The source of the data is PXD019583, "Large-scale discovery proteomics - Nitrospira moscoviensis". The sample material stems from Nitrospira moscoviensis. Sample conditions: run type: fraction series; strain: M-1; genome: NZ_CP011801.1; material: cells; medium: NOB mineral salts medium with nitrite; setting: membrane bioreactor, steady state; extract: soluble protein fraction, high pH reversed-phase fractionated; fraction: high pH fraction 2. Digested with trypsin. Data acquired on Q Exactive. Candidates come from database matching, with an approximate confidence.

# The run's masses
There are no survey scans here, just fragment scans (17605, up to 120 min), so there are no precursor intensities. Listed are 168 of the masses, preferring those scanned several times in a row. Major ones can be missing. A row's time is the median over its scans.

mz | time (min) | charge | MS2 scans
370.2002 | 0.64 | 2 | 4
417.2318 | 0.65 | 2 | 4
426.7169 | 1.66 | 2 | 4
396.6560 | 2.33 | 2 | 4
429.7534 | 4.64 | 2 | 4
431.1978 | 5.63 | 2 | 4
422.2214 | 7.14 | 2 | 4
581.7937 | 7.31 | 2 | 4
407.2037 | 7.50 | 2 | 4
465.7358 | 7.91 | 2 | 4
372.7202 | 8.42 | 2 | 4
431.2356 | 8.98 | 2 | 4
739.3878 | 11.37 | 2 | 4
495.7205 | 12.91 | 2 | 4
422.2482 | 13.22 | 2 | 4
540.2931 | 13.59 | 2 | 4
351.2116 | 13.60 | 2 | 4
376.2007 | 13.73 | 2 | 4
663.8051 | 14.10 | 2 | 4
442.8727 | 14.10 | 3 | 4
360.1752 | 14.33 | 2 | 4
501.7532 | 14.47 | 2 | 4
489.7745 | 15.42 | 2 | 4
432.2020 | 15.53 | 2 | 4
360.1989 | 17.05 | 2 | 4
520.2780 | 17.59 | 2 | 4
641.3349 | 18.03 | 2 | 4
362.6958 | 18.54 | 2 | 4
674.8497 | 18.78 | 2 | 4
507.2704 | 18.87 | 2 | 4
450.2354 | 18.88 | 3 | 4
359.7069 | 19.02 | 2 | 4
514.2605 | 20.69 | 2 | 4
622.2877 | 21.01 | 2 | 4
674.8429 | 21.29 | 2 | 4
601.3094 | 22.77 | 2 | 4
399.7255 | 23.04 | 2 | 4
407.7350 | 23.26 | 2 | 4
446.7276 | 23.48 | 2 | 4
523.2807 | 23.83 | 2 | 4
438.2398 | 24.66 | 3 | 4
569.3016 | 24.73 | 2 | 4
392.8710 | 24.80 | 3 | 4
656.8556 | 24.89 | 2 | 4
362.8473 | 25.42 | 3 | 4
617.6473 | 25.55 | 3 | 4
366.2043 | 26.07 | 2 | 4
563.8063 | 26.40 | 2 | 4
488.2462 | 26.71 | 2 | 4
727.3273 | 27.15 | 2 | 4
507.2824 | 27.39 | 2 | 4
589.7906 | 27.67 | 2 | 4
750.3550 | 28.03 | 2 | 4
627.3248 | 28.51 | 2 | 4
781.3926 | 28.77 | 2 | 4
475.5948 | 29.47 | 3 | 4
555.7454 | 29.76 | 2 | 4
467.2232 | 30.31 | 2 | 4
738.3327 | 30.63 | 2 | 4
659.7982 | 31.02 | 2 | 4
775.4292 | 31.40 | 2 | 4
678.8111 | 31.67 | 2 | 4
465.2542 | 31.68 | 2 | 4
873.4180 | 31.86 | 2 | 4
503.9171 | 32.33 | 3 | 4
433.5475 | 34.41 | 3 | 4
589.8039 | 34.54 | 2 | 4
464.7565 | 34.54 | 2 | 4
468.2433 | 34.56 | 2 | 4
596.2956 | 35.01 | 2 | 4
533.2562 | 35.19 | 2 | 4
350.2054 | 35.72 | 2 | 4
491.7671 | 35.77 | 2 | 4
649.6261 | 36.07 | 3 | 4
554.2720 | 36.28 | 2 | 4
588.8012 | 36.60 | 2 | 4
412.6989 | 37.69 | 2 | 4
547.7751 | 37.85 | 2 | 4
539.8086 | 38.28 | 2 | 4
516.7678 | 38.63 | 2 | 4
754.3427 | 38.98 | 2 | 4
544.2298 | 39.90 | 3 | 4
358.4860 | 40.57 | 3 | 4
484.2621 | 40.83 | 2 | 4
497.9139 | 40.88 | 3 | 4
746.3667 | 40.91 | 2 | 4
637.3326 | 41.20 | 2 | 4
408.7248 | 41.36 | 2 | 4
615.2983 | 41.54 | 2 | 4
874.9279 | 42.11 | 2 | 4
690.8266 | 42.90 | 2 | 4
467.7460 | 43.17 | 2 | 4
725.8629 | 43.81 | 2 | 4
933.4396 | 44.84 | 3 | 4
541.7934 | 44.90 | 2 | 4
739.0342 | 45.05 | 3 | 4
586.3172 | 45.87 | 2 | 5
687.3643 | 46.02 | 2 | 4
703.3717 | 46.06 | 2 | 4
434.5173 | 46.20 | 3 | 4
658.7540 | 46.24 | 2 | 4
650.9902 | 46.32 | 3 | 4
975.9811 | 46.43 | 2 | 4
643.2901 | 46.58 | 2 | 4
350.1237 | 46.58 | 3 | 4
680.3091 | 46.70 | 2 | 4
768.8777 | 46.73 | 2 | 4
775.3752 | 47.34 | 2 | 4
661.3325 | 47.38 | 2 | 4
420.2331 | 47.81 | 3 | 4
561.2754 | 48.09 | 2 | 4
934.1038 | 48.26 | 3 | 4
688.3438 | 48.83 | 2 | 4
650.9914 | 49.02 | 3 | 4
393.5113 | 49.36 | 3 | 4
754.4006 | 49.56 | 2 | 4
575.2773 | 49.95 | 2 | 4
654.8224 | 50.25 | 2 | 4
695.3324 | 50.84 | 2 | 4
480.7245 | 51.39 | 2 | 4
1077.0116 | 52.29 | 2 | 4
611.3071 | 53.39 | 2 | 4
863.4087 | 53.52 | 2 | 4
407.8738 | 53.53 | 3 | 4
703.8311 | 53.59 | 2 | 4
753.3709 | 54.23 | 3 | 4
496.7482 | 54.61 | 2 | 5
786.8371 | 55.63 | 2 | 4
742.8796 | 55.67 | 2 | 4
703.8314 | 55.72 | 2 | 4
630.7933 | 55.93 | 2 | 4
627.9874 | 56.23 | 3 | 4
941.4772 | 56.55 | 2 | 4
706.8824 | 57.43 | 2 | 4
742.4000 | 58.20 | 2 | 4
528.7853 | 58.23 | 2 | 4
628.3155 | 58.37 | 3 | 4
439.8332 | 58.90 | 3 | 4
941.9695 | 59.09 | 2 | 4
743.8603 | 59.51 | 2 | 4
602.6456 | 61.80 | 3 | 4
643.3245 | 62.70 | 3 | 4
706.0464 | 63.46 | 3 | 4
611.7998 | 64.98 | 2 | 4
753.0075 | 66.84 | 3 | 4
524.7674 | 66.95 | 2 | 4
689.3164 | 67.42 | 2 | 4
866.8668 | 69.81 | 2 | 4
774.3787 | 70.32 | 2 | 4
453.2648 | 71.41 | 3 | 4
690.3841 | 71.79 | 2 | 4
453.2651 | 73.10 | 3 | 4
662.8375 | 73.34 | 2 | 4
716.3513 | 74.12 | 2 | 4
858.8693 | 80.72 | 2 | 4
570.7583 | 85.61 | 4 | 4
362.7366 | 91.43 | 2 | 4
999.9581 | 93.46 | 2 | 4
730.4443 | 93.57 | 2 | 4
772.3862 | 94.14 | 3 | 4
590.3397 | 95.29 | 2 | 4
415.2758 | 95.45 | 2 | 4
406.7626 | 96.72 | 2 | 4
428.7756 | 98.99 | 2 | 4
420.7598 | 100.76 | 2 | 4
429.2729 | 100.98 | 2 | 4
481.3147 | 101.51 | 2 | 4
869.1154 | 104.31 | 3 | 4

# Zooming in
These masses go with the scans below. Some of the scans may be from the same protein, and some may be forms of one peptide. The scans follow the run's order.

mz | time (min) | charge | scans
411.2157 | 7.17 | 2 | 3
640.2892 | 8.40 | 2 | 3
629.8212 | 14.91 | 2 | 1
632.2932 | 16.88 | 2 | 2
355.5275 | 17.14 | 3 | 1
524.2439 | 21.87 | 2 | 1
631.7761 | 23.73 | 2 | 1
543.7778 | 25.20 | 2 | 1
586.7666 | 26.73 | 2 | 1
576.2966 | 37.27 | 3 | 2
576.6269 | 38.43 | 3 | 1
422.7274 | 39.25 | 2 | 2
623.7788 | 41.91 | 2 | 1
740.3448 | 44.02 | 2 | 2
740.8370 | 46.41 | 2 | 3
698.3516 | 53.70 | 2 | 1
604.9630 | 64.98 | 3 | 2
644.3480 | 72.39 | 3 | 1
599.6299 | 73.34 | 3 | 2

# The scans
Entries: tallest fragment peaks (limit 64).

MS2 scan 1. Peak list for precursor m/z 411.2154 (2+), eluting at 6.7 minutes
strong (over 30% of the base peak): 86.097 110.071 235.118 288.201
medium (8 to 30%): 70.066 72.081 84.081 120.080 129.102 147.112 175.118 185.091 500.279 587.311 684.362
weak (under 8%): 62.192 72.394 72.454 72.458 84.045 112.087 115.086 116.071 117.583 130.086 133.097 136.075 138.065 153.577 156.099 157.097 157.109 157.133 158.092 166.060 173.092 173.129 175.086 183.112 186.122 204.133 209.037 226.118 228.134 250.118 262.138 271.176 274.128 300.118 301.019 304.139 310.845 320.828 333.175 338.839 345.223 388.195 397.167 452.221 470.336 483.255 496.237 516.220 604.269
Suggested sequence: HPSPDIR
Estimated probability: 98%
Source protein: histidine kinase (NITMOv2_1523, A0A0K2GAI2)
Peak labels:
70.066  P immonium
86.097  L/I immonium
110.071  H immonium
112.087  R-NH3 immonium
157.097  int(PS-CO)
157.109  y1-H2O+
158.092  y1-NH3+
175.118  y1+
185.091  int(PS)
235.118  b2+
271.176  y2-NH3+
288.201  y2+
300.118  int(SPD)
304.139  b3-H2O+
397.167  int(PSPD)
483.255  y4-NH3+
500.279  y4+
516.220  b5-H2O+
587.311  y5+
684.362  y6+

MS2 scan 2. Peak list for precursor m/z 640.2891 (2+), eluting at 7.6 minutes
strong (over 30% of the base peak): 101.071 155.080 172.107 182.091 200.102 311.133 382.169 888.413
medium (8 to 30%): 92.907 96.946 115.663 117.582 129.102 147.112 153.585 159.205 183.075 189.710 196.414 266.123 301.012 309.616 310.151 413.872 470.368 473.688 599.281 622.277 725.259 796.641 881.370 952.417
Suggested sequence: QAQAMQEQM(ox)AK
Estimated probability: 85%
Runners-up: QAQAM(ox)QEQMAK - 15%
The doubt is over which residue is modified.
Source protein: Nucleoid-associated protein NITMOv2_0205 (ybaB, A0A0K2G6T8)
Peak labels (best match):
101.071  a1+
129.102  y1-H2O+
147.112  y1+
172.107  a2+
182.091  b2-H2O+
183.075  b2-NH3+
200.102  b2+
310.151  b3-H2O+
311.133  b3-NH3+
382.169  b4-NH3+
622.277  y5+
881.370  y7+
888.413  y8-CH4SO+
952.417  y8+

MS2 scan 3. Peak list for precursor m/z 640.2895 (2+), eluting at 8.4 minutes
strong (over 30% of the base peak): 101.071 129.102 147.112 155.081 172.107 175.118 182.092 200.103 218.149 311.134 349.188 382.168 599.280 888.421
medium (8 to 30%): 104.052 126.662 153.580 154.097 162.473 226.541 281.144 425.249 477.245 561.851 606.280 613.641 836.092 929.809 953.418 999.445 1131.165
Suggested sequence: QAQAM(ox)QEQMAK
Estimated probability: 99%
Source protein: Nucleoid-associated protein NITMOv2_0205 (ybaB, A0A0K2G6T8)
Peak labels:
101.071  a1+
104.052  M immonium
129.102  y1-H2O+
147.112  y1+
172.107  a2+
182.092  b2-H2O+
200.103  b2+
218.149  y2+
311.134  b3-NH3+
349.188  y3+
382.168  b4-NH3+
477.245  y4+
888.421  y8-CH4SO+

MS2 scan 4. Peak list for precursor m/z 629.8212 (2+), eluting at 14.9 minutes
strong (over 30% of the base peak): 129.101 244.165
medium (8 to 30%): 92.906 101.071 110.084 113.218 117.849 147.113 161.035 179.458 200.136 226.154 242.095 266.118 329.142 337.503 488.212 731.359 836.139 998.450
Suggested sequence: QEAAKPFQDPK
Estimated probability: 80%
Runners-up: another sequence or form - 20%
Source protein: Type III restriction protein res subunit (NITMOv2_1883, A0A0K2GBH7), if the peptide is right
Peak labels:
101.071  a1+
129.101  y1-H2O+
147.113  y1+
226.154  y2-H2O+
244.165  y2+
329.142  b3+
488.212  int(PFQD)
731.359  y6+
998.450  b9-NH3+

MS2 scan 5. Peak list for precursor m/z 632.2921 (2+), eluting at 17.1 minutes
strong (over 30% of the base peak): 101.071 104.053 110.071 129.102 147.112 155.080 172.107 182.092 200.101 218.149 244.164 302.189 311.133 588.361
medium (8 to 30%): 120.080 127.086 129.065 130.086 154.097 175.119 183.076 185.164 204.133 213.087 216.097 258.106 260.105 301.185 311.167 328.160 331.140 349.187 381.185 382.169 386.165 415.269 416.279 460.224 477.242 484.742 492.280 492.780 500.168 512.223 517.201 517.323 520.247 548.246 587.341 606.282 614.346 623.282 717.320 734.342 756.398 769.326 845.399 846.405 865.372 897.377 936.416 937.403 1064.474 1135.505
Relative to scan 2, this peptide measures about 15.99 Da lighter. Recurring here: that scan's b2+ and y1+. Moved by the same mass: that scan's y5+ to 606.282, y7+ to 865.372, y8+ to 936.416.
Suggested sequence: QAQAMQEQMAK
Estimated probability: 99%
Source protein: Nucleoid-associated protein NITMOv2_0205 (ybaB, A0A0K2G6T8)
Peak labels:
101.071  a1+
104.053  M immonium
129.102  y1-H2O+
130.086  y1-NH3+
147.112  y1+
172.107  a2+
182.092  b2-H2O+
183.076  b2-NH3+
200.101  b2+
218.149  y2+
258.106  int(QE)
260.105  int(MQ)
311.133  b3-NH3+
328.160  b3+
331.140  int(QAM)
349.187  y3+
381.185  b4-H2O+
382.169  b4-NH3+
386.165  int(QEQ)
460.224  y4-NH3+
477.242  y4+
512.223  b5-H2O+
517.201  int(MQEQ)
606.282  y5+
623.282  parent-H2O++
717.320  y6-NH3+
734.342  y6+
769.326  b7-H2O+
865.372  y7+
897.377  b8-H2O+
936.416  y8+
1064.474  y9+
1135.505  y10+

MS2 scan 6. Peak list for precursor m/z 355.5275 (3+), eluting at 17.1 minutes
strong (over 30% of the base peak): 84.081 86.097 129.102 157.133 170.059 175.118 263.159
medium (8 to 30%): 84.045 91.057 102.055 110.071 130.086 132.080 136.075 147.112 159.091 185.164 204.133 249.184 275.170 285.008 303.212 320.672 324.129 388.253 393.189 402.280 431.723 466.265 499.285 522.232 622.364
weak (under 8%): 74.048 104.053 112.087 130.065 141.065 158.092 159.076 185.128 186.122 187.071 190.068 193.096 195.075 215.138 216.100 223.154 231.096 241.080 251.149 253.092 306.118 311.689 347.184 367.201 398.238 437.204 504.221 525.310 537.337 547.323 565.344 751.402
Suggested sequence: AIEEGYVKR
Estimated probability: 99%
Source protein: Putative helicase (NITMOv2_3787, A0A0K2GGT4)
Peak labels:
84.045  E-H2O immonium
84.081  K-NH3 immonium
86.097  L/I immonium
102.055  E immonium
112.087  R-NH3 immonium
136.075  Y immonium
157.133  a2+
158.092  y1-NH3+
175.118  y1+
185.128  b2+
303.212  y2+
311.689  y5++
367.201  y6-H2O++
402.280  y3+
431.723  y7-H2O++
565.344  y4+
622.364  y5+
751.402  y6+

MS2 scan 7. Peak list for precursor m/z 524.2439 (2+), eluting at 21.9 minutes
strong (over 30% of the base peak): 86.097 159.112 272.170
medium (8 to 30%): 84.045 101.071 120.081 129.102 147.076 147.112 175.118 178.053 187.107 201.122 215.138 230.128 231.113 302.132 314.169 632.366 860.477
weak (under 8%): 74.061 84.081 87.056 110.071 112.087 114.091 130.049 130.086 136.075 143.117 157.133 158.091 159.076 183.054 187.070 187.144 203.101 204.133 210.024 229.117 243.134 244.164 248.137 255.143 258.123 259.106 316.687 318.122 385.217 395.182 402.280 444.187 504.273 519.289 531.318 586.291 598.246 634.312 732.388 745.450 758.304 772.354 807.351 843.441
Suggested sequence: QFADAQDPR
Estimated probability: 98%
Source protein: histidine kinase (NITMOv2_1523, A0A0K2GAI2)
Peak labels:
84.045  Q-NH3 immonium
101.071  a1+
112.087  R-NH3 immonium
120.081  F immonium
158.091  y1-NH3+
175.118  y1+
248.137  a2+
255.143  y2-NH3+
258.123  b2-H2O+
259.106  b2-NH3+
272.170  y2+
444.187  b4-H2O+
586.291  y5+
758.304  b7-H2O+
772.354  y7+

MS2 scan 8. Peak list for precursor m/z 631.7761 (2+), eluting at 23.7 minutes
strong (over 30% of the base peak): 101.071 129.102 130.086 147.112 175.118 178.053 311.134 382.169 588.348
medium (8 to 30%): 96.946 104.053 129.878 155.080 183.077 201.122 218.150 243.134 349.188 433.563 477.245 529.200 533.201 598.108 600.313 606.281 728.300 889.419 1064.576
Relative to scan 3, the neutral mass is about 17.03 Da lighter. The peaks in common include that scan's y1+, y2+, y3+ and y4+. Moved by the same mass: scan 3's b2+ to 183.077.
Suggested sequence: (pyro)-QAQAM(ox)QEQMAK
Estimated probability: 99%
Source protein: Nucleoid-associated protein NITMOv2_0205 (ybaB, A0A0K2G6T8)
Peak labels:
101.071  Q immonium
104.053  M immonium
129.102  y1-H2O+
130.086  y1-NH3+
147.112  y1+
155.080  a2+
183.077  b2+
201.122  y2-NH3+
218.150  y2+
311.134  b3+
349.188  y3+
382.169  b4+
477.245  y4+
529.200  b5+
533.201  int(M(ox)QEQ)
606.281  y5+

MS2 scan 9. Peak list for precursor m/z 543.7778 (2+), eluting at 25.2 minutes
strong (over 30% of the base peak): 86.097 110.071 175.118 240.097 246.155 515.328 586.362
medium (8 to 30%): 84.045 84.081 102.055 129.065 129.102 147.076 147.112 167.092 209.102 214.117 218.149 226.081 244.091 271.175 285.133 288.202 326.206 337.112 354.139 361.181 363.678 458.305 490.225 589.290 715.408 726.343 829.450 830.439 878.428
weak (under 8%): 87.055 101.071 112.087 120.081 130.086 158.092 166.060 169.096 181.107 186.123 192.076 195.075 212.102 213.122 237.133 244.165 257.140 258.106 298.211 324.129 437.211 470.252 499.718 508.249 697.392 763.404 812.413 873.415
Suggested sequence: EQNEAGGILR
Estimated probability: 99%
Source protein: Putative helicase (NITMOv2_3787, A0A0K2GGT4)
Peak labels:
84.045  E-H2O immonium
86.097  L/I immonium
87.055  N immonium
101.071  Q immonium
102.055  a1+
112.087  R-NH3 immonium
158.092  y1-NH3+
175.118  y1+
240.097  b2-H2O+
258.106  b2+
271.175  y2-NH3+
288.202  y2+
354.139  b3-H2O+
458.305  y4+
470.252  y9-H2O++
515.328  y5+
586.362  y6+
697.392  y7-H2O+
715.408  y7+
812.413  y8-NH3+
829.450  y8+
Probably mixed in: AHDIEQFAR, 2+, precursor 543.76. Ions: b2+ 209.102, y2+ 246.155, b3+ 324.129, b4+ 437.211, y6+ 763.404, y7+ 878.428

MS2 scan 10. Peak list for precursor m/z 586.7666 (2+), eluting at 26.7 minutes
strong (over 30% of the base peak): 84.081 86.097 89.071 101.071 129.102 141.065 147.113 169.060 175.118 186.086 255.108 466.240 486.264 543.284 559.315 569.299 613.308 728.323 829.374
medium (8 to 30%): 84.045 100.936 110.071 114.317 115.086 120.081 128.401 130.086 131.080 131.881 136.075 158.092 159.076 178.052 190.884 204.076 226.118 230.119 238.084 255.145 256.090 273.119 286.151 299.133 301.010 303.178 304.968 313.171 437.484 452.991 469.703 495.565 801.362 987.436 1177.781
Suggested sequence: ANSATN(deam)FYQR
Estimated probability: 99%
Source protein: Putative helicase (NITMOv2_3787, A0A0K2GGT4)
Peak labels:
84.045  Q-NH3 immonium
101.071  Q immonium
120.081  F immonium
136.075  Y immonium
158.092  a2+
169.060  b2-NH3+
175.118  y1+
186.086  b2+
255.108  b3-H2O+
256.090  b3-NH3+
273.119  b3+
286.151  y2-NH3+
303.178  y2+
466.240  y3+
613.308  y4+
728.323  y5+
829.374  y6+
987.436  y8+

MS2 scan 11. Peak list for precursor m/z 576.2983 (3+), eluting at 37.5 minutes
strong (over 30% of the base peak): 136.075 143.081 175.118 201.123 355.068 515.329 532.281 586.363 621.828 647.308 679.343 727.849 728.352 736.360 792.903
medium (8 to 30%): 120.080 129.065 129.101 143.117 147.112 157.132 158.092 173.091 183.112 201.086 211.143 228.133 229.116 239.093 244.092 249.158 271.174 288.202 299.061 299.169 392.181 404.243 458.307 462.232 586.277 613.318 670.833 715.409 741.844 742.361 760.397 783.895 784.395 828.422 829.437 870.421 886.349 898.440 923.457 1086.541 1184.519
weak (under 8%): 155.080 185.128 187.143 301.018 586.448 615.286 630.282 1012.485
Compared with scan 9, this peptide measures about 640.33 Da heavier. Recurring here: that scan's y1+, y2+, y4+, y5+, y6+ and y7+. Moved by the same mass: scan 9's b2+ to 898.440 (b8+ here).
Suggested sequence: AALNDREQNEAGGILR
Estimated probability: 99%
Source protein: Putative helicase (NITMOv2_3787, A0A0K2GGT4)
Peak labels:
129.065  int(AG)
143.081  b2+
157.132  int(AL-CO)
158.092  y1-NH3+
173.091  int(EA-CO)
175.118  y1+
185.128  int(AL)
201.086  int(EA)
228.133  int(LN)
244.092  int(NE)
271.174  y2-NH3+
288.202  y2+
299.169  int(ALN)
458.307  y4+
515.329  y5+
586.363  y6+
613.318  y11-NH3++
621.828  y11++
670.833  y12-NH3++
679.343  y12++
715.409  y7+
727.849  y13-NH3++
728.352  y13-NH3++ iso1
736.360  y13++
783.895  y14-H2O++
784.395  y14-NH3++
792.903  y14++
828.422  y15++
898.440  b8+
1012.485  b9+
1086.541  y10+

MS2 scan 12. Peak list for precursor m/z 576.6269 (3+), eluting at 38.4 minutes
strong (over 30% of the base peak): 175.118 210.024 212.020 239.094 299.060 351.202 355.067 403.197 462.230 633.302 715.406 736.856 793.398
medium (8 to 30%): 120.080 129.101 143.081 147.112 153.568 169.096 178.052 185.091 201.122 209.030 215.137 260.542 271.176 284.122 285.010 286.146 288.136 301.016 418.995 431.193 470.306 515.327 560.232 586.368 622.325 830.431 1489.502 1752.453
Against scan 11, this peptide measures about 0.99 Da heavier. Recurring here: that scan's b2+, y1+, y5+, y6+ and y7+. Shifted by that mass, divided by the ion's charge: that scan's y11++ to 622.325, y13++ to 736.856, y14++ to 793.398.
Suggested sequence: AALNDREQN(deam)EAGGILR
Estimated probability: 98%
Source protein: Putative helicase (NITMOv2_3787, A0A0K2GGT4)
Peak labels:
143.081  b2+
175.118  y1+
271.176  y2-NH3+
515.327  y5+
586.368  y6+
622.325  y11++
715.406  y7+
736.856  y13++
793.398  y14++
830.431  y8+

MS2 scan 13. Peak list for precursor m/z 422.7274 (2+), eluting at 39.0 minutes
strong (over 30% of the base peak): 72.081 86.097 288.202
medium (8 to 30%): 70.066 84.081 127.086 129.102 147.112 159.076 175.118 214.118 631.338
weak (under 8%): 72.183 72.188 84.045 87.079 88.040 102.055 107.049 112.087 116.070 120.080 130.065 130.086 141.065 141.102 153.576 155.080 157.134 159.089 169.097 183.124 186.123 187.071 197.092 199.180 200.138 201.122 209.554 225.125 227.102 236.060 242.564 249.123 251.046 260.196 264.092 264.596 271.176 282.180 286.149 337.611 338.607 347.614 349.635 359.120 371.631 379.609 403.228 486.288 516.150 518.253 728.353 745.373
Suggested sequence: VNLDDLR
Estimated probability: 99%
Source protein: Putative helicase (NITMOv2_3787, A0A0K2GGT4)
Peak labels:
72.081  V immonium
86.097  L/I immonium
88.040  D immonium
112.087  R-NH3 immonium
175.118  y1+
186.123  a2+
197.092  b2-NH3+
214.118  b2+
271.176  y2-NH3+
288.202  y2+
403.228  y3+
518.253  y4+
631.338  y5+
728.353  y6-NH3+
745.373  y6+

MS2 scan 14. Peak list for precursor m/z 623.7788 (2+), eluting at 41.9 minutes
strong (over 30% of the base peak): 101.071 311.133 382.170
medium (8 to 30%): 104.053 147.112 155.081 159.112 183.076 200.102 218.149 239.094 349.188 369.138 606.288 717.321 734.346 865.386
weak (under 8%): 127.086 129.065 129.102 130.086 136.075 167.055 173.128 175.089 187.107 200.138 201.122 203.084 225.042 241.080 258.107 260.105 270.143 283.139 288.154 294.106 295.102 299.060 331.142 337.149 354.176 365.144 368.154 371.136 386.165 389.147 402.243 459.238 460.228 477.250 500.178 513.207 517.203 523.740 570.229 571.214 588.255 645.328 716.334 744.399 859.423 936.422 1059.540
Against scan 8, the neutral mass is about 15.99 Da lighter. Recurring here: that scan's b2+, b3+, b4+, y1+, y2+, y3+, y4+ and y5+. Moved by the same mass: that scan's b5+ to 513.207.
Suggested sequence: (pyro)-QAQAMQEQMAK
Estimated probability: 99%
Source protein: Nucleoid-associated protein NITMOv2_0205 (ybaB, A0A0K2G6T8)
Peak labels:
101.071  Q immonium
104.053  M immonium
129.102  y1-H2O+
130.086  y1-NH3+
147.112  y1+
155.081  a2+
175.089  int(AM-CO)
183.076  b2+
200.102  int(AQ)
200.138  y2-H2O+
201.122  y2-NH3+
203.084  int(AM)
218.149  y2+
258.107  int(QE)
260.105  int(MQ)
283.139  a3+
294.106  b3-NH3+
311.133  b3+
331.142  int(QAM)
349.188  y3+
354.176  a4+
365.144  b4-NH3+
368.154  int(QEQ-H2O)
371.136  int(MQE-H2O)
382.170  b4+
386.165  int(QEQ)
389.147  int(MQE)
459.238  y4-H2O+
477.250  y4+
513.207  b5+
517.203  int(MQEQ)
523.740  y9-H2O++
606.288  y5+
716.334  y6-H2O+
717.321  y6-NH3+
734.346  y6+
865.386  y7+
936.422  y8+

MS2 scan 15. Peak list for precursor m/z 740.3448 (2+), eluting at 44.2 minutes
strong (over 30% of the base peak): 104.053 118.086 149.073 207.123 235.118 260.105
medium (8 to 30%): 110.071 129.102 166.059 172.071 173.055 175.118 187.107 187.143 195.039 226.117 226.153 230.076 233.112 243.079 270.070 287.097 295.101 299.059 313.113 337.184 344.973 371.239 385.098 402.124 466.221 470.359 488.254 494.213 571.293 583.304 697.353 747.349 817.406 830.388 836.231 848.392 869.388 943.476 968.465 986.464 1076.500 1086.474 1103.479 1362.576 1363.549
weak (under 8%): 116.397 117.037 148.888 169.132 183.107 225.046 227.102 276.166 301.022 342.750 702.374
Suggested sequence: MQPHPGVTIDNGDV
Estimated probability: 99%
Source protein: Helix-turn-helix domain protein (NITMOv2_2937, A0A0K2GFG3)
Peak labels:
104.053  M immonium
110.071  H immonium
118.086  y1+
233.112  y2+
243.079  b2-NH3+
260.105  b2+
287.097  int(DNG)
466.221  a4+
488.254  int(PHPGV)
494.213  b4+
583.304  int(PGVTID)
747.349  b7+
830.388  b8-H2O+
848.392  b8+
943.476  b9-H2O+
968.465  y10-H2O+
986.464  y10+
1076.500  b10+
1362.576  b13+

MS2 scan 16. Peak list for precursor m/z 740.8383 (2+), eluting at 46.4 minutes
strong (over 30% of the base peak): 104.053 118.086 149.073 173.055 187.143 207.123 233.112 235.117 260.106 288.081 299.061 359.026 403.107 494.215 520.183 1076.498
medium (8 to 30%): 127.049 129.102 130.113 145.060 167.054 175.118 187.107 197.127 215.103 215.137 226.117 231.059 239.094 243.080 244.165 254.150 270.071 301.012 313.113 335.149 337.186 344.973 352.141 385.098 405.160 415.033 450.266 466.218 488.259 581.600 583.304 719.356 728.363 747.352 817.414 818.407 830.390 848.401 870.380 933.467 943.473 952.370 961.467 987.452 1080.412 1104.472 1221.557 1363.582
Compared with scan 15, the neutral mass is about 0.99 Da heavier. The peaks in common include that scan's b2+, b4+, b7+, b8+, b10+, y1+ and y2+. Moved by the same mass: that scan's b13+ to 1363.582, y10+ to 987.452.
Suggested sequence: MQPHPGVTIDN(deam)GDV
Estimated probability: 95%
Source protein: Helix-turn-helix domain protein (NITMOv2_2937, A0A0K2GFG3)
Peak labels:
104.053  M immonium
118.086  y1+
215.103  y2-H2O+
233.112  y2+
243.080  b2-NH3+
254.150  int(PGV)
260.106  b2+
288.081  int(DN(deam)G)
403.107  int(DN(deam)GD)
405.160  y4+
466.218  a4+
488.259  int(PHPGV)
494.215  b4+
520.183  y5+
583.304  int(PGVTID)
719.356  a7+
747.352  b7+
830.390  b8-H2O+
848.401  b8+
943.473  b9-H2O+
961.467  b9+
987.452  y10+
1076.498  b10+
1221.557  y12+
1363.582  b13+

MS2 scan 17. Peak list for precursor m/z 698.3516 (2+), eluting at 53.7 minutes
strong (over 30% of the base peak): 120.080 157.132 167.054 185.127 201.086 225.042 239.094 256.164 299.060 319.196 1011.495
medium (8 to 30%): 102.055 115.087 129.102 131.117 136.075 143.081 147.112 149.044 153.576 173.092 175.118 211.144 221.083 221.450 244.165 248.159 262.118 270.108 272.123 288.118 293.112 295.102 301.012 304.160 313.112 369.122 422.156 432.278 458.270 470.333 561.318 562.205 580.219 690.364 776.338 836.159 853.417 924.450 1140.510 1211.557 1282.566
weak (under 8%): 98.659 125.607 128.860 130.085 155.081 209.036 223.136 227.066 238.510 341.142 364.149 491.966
Suggested sequence: LAAESAYEEIATK
Estimated probability: 99%
Source protein: histidine kinase (NITMOv2_1523, A0A0K2GAI2)
Peak labels:
102.055  E immonium
129.102  y1-H2O+
130.085  y1-NH3+
136.075  Y immonium
147.112  y1+
157.132  a2+
185.127  b2+
248.159  y2+
256.164  b3+
270.108  int(AES-H2O)
272.123  int(AAE)
288.118  int(AES)
319.196  y3+
364.149  int(AYE)
422.156  int(YEE)
432.278  y4+
561.318  y5+
690.364  y6+
853.417  y7+
924.450  y8+
1011.495  y9+
1211.557  y11+

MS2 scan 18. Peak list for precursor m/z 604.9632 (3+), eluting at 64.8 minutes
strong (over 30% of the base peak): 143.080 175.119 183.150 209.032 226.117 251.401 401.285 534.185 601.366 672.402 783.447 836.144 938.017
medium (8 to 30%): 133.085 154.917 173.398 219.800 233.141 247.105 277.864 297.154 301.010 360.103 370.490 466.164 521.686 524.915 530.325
Suggested sequence: AADM(ox)EPIGDPQAAELLR
Estimated probability: 90%
Source protein: Putative helicase (NITMOv2_3787, A0A0K2GGT4)
Peak labels:
143.080  b2+
175.119  y1+
226.117  int(PQ)
297.154  int(PQA)
401.285  y3+
530.325  y4+
534.185  b5+
601.366  y5+
672.402  y6+

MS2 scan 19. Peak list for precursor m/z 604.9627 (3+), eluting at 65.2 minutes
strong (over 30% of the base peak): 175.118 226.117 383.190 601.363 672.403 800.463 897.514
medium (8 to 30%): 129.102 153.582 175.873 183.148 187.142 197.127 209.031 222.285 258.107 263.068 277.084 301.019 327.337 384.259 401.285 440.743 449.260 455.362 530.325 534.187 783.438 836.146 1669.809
The same precursor as scan 18 and at about the same time. Recurring here: scan 18's b5+, y1+, y3+, y4+, y5+ and y6+.
Suggested sequence: AADM(ox)EPIGDPQAAELLR
Estimated probability: 99%
Source protein: Putative helicase (NITMOv2_3787, A0A0K2GGT4)
Peak labels:
175.118  y1+
226.117  int(PQ)
258.107  b3+
263.068  int(DM(ox))
277.084  int(M(ox)E)
383.190  int(PIGD)
384.259  y3-NH3+
401.285  y3+
440.743  y8-NH3++
449.260  y8++
530.325  y4+
534.187  b5+
601.363  y5+
672.403  y6+
783.438  y7-NH3+
800.463  y7+
897.514  y8+

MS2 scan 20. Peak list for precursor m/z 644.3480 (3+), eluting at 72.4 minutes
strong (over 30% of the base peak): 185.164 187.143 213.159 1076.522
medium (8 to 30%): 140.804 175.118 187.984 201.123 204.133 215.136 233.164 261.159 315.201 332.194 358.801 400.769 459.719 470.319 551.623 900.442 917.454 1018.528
Suggested sequence: LVIFFVGHTGLTQDAQGK
Estimated probability: 90%
Source protein: Peptidase C14 caspase domain-containing protein (NITMOv2_3180, A0A0K2GFF4)
Peak labels:
185.164  a2+
187.143  int(LT-CO)
204.133  y2+
213.159  b2+
215.136  int(LT)
233.164  int(IF-CO)
261.159  int(IF)
332.194  y3+
900.442  y9-NH3+
917.454  y9+
1018.528  y10+

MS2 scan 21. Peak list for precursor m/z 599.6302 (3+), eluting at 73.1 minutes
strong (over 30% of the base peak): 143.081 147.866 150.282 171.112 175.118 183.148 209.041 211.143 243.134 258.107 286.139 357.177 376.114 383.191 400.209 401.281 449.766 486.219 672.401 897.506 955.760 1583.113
Relative to scan 19, the neutral mass is about 16.00 Da lighter. The peaks in common include scan 19's b3+, y1+, y3+, y6+ and y8+.
Suggested sequence: AADMEPIGDPQAAELLR
Estimated probability: 90%
Source protein: Putative helicase (NITMOv2_3787, A0A0K2GGT4)
Peak labels:
143.081  b2+
175.118  y1+
258.107  b3+
286.139  int(IGD)
376.114  int(DME)
383.191  int(PIGD)
401.281  y3+
672.401  y6+
897.506  y8+

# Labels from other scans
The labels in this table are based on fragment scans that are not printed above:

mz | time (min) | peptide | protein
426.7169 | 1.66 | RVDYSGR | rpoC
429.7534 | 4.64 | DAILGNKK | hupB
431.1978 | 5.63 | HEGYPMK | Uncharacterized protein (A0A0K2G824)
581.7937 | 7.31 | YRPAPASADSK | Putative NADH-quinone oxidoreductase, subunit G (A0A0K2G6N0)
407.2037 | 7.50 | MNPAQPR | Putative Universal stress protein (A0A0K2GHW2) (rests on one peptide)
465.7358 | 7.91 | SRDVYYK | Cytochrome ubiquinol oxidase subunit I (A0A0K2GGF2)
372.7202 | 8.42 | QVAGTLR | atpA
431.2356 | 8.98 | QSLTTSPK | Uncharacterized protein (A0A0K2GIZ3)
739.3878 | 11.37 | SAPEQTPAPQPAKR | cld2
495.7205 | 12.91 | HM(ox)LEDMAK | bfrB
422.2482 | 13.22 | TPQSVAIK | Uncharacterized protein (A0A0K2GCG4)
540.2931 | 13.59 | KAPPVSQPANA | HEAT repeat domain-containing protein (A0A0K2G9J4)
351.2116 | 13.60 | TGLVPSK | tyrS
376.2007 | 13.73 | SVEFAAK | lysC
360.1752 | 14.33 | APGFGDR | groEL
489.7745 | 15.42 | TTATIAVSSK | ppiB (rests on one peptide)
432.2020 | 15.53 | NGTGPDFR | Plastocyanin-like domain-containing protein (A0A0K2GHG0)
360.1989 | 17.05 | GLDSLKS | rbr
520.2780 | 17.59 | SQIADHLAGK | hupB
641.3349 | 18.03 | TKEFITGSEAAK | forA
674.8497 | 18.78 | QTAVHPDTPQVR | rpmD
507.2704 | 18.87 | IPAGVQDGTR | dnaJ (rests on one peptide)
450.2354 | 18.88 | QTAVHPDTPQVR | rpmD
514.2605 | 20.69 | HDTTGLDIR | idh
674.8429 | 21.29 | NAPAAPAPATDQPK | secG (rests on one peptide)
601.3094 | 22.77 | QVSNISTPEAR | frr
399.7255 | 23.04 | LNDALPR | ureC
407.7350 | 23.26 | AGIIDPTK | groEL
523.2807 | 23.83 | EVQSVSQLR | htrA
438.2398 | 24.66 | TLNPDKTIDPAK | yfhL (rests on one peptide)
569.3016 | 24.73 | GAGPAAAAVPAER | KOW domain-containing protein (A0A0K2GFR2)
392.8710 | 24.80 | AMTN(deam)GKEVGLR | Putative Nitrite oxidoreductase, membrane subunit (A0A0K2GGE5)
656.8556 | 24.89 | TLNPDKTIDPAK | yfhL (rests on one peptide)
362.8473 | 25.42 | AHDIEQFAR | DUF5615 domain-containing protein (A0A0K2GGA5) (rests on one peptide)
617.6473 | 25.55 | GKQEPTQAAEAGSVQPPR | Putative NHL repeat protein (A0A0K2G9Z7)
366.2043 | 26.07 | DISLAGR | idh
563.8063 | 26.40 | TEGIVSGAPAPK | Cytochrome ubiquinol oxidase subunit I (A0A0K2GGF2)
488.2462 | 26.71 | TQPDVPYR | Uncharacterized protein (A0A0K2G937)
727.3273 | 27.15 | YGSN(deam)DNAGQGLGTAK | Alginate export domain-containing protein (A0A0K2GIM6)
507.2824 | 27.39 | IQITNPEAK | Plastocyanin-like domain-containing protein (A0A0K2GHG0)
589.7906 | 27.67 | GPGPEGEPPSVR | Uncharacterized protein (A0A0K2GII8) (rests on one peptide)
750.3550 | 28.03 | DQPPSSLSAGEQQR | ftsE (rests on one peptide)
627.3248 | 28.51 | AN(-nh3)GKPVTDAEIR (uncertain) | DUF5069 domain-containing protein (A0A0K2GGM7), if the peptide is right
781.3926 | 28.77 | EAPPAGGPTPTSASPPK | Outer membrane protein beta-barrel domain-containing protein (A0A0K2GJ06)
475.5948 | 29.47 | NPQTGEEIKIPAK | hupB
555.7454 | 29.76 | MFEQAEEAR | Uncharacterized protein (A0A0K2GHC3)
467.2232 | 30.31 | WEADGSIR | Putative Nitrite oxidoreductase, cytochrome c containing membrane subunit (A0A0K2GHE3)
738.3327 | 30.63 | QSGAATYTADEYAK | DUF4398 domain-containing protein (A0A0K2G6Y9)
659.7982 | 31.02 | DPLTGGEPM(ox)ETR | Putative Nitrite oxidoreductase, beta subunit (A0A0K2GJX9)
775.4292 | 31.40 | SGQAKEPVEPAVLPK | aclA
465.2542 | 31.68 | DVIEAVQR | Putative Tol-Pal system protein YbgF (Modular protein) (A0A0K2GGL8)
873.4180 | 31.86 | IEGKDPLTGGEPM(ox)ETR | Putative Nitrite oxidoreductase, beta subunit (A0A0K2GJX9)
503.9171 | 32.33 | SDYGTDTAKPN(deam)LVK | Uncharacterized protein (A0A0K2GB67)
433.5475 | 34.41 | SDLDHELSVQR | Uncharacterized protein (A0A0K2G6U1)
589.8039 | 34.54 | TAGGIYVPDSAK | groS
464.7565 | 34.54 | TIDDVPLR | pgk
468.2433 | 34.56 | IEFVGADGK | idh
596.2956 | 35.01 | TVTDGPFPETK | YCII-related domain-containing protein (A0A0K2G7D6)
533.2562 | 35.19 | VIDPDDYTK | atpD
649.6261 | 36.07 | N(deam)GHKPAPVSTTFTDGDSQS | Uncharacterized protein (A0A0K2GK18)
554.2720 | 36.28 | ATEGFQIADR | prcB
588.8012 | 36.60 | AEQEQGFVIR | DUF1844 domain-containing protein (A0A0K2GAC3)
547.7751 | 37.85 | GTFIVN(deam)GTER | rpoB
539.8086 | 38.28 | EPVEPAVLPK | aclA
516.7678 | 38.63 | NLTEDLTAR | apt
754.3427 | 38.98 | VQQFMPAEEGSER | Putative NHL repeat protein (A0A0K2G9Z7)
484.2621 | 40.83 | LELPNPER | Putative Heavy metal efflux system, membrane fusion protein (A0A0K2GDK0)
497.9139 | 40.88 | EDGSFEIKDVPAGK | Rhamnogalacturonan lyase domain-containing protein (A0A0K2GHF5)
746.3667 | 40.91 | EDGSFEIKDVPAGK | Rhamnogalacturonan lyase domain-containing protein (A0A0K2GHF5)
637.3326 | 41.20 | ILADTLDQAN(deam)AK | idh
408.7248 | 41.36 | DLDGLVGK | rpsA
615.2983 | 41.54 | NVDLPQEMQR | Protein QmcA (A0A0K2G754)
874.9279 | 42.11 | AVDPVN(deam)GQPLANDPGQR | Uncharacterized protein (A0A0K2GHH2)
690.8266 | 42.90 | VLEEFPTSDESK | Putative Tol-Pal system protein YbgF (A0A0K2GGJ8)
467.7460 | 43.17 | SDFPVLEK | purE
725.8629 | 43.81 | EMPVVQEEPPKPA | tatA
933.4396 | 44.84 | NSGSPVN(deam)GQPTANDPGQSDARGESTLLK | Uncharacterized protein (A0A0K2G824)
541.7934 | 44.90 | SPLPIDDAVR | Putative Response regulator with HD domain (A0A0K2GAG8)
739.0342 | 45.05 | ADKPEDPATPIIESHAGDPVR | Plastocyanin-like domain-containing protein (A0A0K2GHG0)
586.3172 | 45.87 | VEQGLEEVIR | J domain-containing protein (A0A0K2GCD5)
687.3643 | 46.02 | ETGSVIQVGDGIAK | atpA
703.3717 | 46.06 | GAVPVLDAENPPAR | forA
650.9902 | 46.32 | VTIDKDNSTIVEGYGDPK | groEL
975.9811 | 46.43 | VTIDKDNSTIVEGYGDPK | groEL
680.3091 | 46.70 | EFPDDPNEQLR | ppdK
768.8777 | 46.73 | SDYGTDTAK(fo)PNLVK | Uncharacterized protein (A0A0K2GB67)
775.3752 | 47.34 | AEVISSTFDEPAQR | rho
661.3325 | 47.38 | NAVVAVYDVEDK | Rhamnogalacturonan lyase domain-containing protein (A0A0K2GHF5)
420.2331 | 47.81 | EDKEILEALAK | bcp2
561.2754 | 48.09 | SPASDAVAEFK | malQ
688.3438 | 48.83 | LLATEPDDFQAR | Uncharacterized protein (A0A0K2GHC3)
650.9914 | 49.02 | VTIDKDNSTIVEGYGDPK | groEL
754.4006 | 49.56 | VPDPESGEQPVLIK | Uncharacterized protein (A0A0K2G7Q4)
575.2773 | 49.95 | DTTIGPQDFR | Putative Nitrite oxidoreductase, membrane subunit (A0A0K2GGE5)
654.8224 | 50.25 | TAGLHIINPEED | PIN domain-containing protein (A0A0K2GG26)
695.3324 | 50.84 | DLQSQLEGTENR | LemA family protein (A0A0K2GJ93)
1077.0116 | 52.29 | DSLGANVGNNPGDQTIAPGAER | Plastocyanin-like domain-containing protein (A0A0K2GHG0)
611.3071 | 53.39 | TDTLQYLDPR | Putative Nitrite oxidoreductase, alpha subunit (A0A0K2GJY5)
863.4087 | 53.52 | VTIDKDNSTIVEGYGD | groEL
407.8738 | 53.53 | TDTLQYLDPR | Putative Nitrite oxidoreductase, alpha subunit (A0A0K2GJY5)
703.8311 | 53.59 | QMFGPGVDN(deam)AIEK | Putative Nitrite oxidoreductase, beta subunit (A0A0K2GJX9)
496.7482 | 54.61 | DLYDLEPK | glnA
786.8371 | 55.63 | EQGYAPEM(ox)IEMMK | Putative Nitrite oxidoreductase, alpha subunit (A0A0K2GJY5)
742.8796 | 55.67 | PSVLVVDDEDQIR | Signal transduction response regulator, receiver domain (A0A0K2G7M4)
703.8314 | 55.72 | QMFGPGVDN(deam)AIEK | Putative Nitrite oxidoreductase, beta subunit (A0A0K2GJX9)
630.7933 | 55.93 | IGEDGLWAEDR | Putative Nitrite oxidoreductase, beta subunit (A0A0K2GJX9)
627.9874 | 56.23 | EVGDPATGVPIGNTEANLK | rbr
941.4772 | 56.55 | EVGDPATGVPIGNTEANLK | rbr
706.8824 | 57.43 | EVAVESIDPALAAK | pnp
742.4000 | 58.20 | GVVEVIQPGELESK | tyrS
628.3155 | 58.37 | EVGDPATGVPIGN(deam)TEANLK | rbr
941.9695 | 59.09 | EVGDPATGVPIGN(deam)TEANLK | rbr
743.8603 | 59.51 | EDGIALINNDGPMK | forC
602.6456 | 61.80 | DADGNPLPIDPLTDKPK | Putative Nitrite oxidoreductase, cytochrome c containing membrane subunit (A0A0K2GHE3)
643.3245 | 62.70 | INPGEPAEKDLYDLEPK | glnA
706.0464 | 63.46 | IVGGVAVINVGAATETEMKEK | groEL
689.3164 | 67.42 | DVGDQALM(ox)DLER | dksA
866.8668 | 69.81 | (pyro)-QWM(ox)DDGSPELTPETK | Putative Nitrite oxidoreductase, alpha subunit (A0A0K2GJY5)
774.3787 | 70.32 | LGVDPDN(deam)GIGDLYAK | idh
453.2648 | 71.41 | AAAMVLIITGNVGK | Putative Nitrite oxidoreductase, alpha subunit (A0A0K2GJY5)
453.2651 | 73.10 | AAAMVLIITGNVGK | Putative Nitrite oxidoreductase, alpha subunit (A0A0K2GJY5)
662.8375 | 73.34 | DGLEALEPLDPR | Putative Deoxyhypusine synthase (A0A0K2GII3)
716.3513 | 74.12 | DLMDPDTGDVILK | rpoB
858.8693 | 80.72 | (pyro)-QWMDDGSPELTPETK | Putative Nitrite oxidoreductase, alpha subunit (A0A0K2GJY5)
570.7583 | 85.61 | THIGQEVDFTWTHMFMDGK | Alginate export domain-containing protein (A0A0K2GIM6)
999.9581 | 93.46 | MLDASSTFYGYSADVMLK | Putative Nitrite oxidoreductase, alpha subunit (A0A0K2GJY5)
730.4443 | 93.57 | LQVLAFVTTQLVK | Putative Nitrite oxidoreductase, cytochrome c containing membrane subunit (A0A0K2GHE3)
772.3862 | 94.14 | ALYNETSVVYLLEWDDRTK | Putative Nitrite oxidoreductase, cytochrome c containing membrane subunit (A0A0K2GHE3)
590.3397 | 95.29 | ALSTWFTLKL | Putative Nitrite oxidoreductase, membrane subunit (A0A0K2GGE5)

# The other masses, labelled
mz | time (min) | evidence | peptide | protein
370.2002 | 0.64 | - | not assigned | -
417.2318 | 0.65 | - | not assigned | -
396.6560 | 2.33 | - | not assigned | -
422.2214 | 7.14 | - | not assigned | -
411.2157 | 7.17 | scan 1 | HPSPDIR | histidine kinase (A0A0K2GAI2)
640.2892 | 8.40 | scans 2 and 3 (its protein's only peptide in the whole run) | QAQAM(ox)QEQMAK | ybaB (rests on one peptide)
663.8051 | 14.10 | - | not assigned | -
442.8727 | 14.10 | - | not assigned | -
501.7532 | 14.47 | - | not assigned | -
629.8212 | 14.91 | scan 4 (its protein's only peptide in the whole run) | QEAAKPFQDPK (uncertain) | Type III restriction protein res subunit (A0A0K2GBH7), if the peptide is right (rests on one peptide)
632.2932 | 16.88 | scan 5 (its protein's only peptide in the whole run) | QAQAMQEQMAK | ybaB (rests on one peptide)
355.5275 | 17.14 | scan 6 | AIEEGYVKR | Putative helicase (A0A0K2GGT4)
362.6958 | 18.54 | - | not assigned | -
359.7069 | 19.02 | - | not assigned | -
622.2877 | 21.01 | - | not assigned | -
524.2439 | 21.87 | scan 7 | QFADAQDPR | histidine kinase (A0A0K2GAI2)
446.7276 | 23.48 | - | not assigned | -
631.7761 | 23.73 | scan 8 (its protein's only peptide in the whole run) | (pyro)-QAQAM(ox)QEQMAK | ybaB (rests on one peptide)
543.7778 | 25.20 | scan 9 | EQNEAGGILR | Putative helicase (A0A0K2GGT4)
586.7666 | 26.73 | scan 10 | ANSATN(deam)FYQR | Putative helicase (A0A0K2GGT4)
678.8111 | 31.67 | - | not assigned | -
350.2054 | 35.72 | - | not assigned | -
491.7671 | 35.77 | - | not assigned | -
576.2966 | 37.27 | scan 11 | AALNDREQNEAGGILR | Putative helicase (A0A0K2GGT4)
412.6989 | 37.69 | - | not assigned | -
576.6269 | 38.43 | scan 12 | AALNDREQN(deam)EAGGILR | Putative helicase (A0A0K2GGT4)
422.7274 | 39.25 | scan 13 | VNLDDLR | Putative helicase (A0A0K2GGT4)
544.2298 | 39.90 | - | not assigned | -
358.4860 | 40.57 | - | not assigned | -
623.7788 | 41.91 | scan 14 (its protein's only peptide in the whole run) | (pyro)-QAQAMQEQMAK | ybaB (rests on one peptide)
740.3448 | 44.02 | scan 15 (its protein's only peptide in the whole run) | MQPHPGVTIDNGDV | Helix-turn-helix domain protein (A0A0K2GFG3) (rests on one peptide)
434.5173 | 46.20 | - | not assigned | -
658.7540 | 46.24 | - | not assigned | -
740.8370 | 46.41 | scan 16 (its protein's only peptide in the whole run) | MQPHPGVTIDN(deam)GDV | Helix-turn-helix domain protein (A0A0K2GFG3) (rests on one peptide)
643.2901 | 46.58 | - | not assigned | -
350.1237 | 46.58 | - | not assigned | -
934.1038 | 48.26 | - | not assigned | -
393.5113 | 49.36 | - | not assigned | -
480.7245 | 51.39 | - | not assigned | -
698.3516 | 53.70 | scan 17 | LAAESAYEEIATK | histidine kinase (A0A0K2GAI2)
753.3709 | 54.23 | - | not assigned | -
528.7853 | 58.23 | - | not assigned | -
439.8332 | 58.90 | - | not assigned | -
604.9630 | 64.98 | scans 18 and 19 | AADM(ox)EPIGDPQAAELLR | Putative helicase (A0A0K2GGT4)
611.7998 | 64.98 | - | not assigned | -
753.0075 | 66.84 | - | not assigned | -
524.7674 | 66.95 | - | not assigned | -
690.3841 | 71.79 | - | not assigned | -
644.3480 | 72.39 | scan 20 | LVIFFVGHTGLTQDAQGK | Peptidase C14 caspase domain-containing protein (A0A0K2GFF4)
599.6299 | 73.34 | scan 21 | AADMEPIGDPQAAELLR | Putative helicase (A0A0K2GGT4)
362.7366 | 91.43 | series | probably a PEG-type polymer or detergent, in a series 44.026 Da apart in neutral mass | -
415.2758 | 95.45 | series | probably a PEG-type polymer or detergent, in a series 44.026 Da apart in neutral mass | -
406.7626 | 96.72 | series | probably a PEG-type polymer or detergent, in a series 44.026 Da apart in neutral mass | -
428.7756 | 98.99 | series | probably a PEG-type polymer or detergent, in a series 44.026 Da apart in neutral mass | -
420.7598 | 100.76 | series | probably a PEG-type polymer or detergent, in a series 44.026 Da apart in neutral mass | -
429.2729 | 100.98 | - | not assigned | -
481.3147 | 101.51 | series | probably a PEG-type polymer or detergent, in a series 44.026 Da apart in neutral mass | -
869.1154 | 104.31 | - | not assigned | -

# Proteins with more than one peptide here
- Scans 1, 7 and 17: 3 peptides of histidine kinase (NITMOv2_1523, A0A0K2GAI2). These scans cover residues 164-176, 320-328 and 424-430 of its 512 residues.
- Scans 6, 9, 10, 11, 12, 13, 18, 19 and 21: 6 peptides of Putative helicase (NITMOv2_3787, A0A0K2GGT4). These scans cover residues 84-93, 114-120, 204-212, 458-474 and 506-521 of its 593 residues.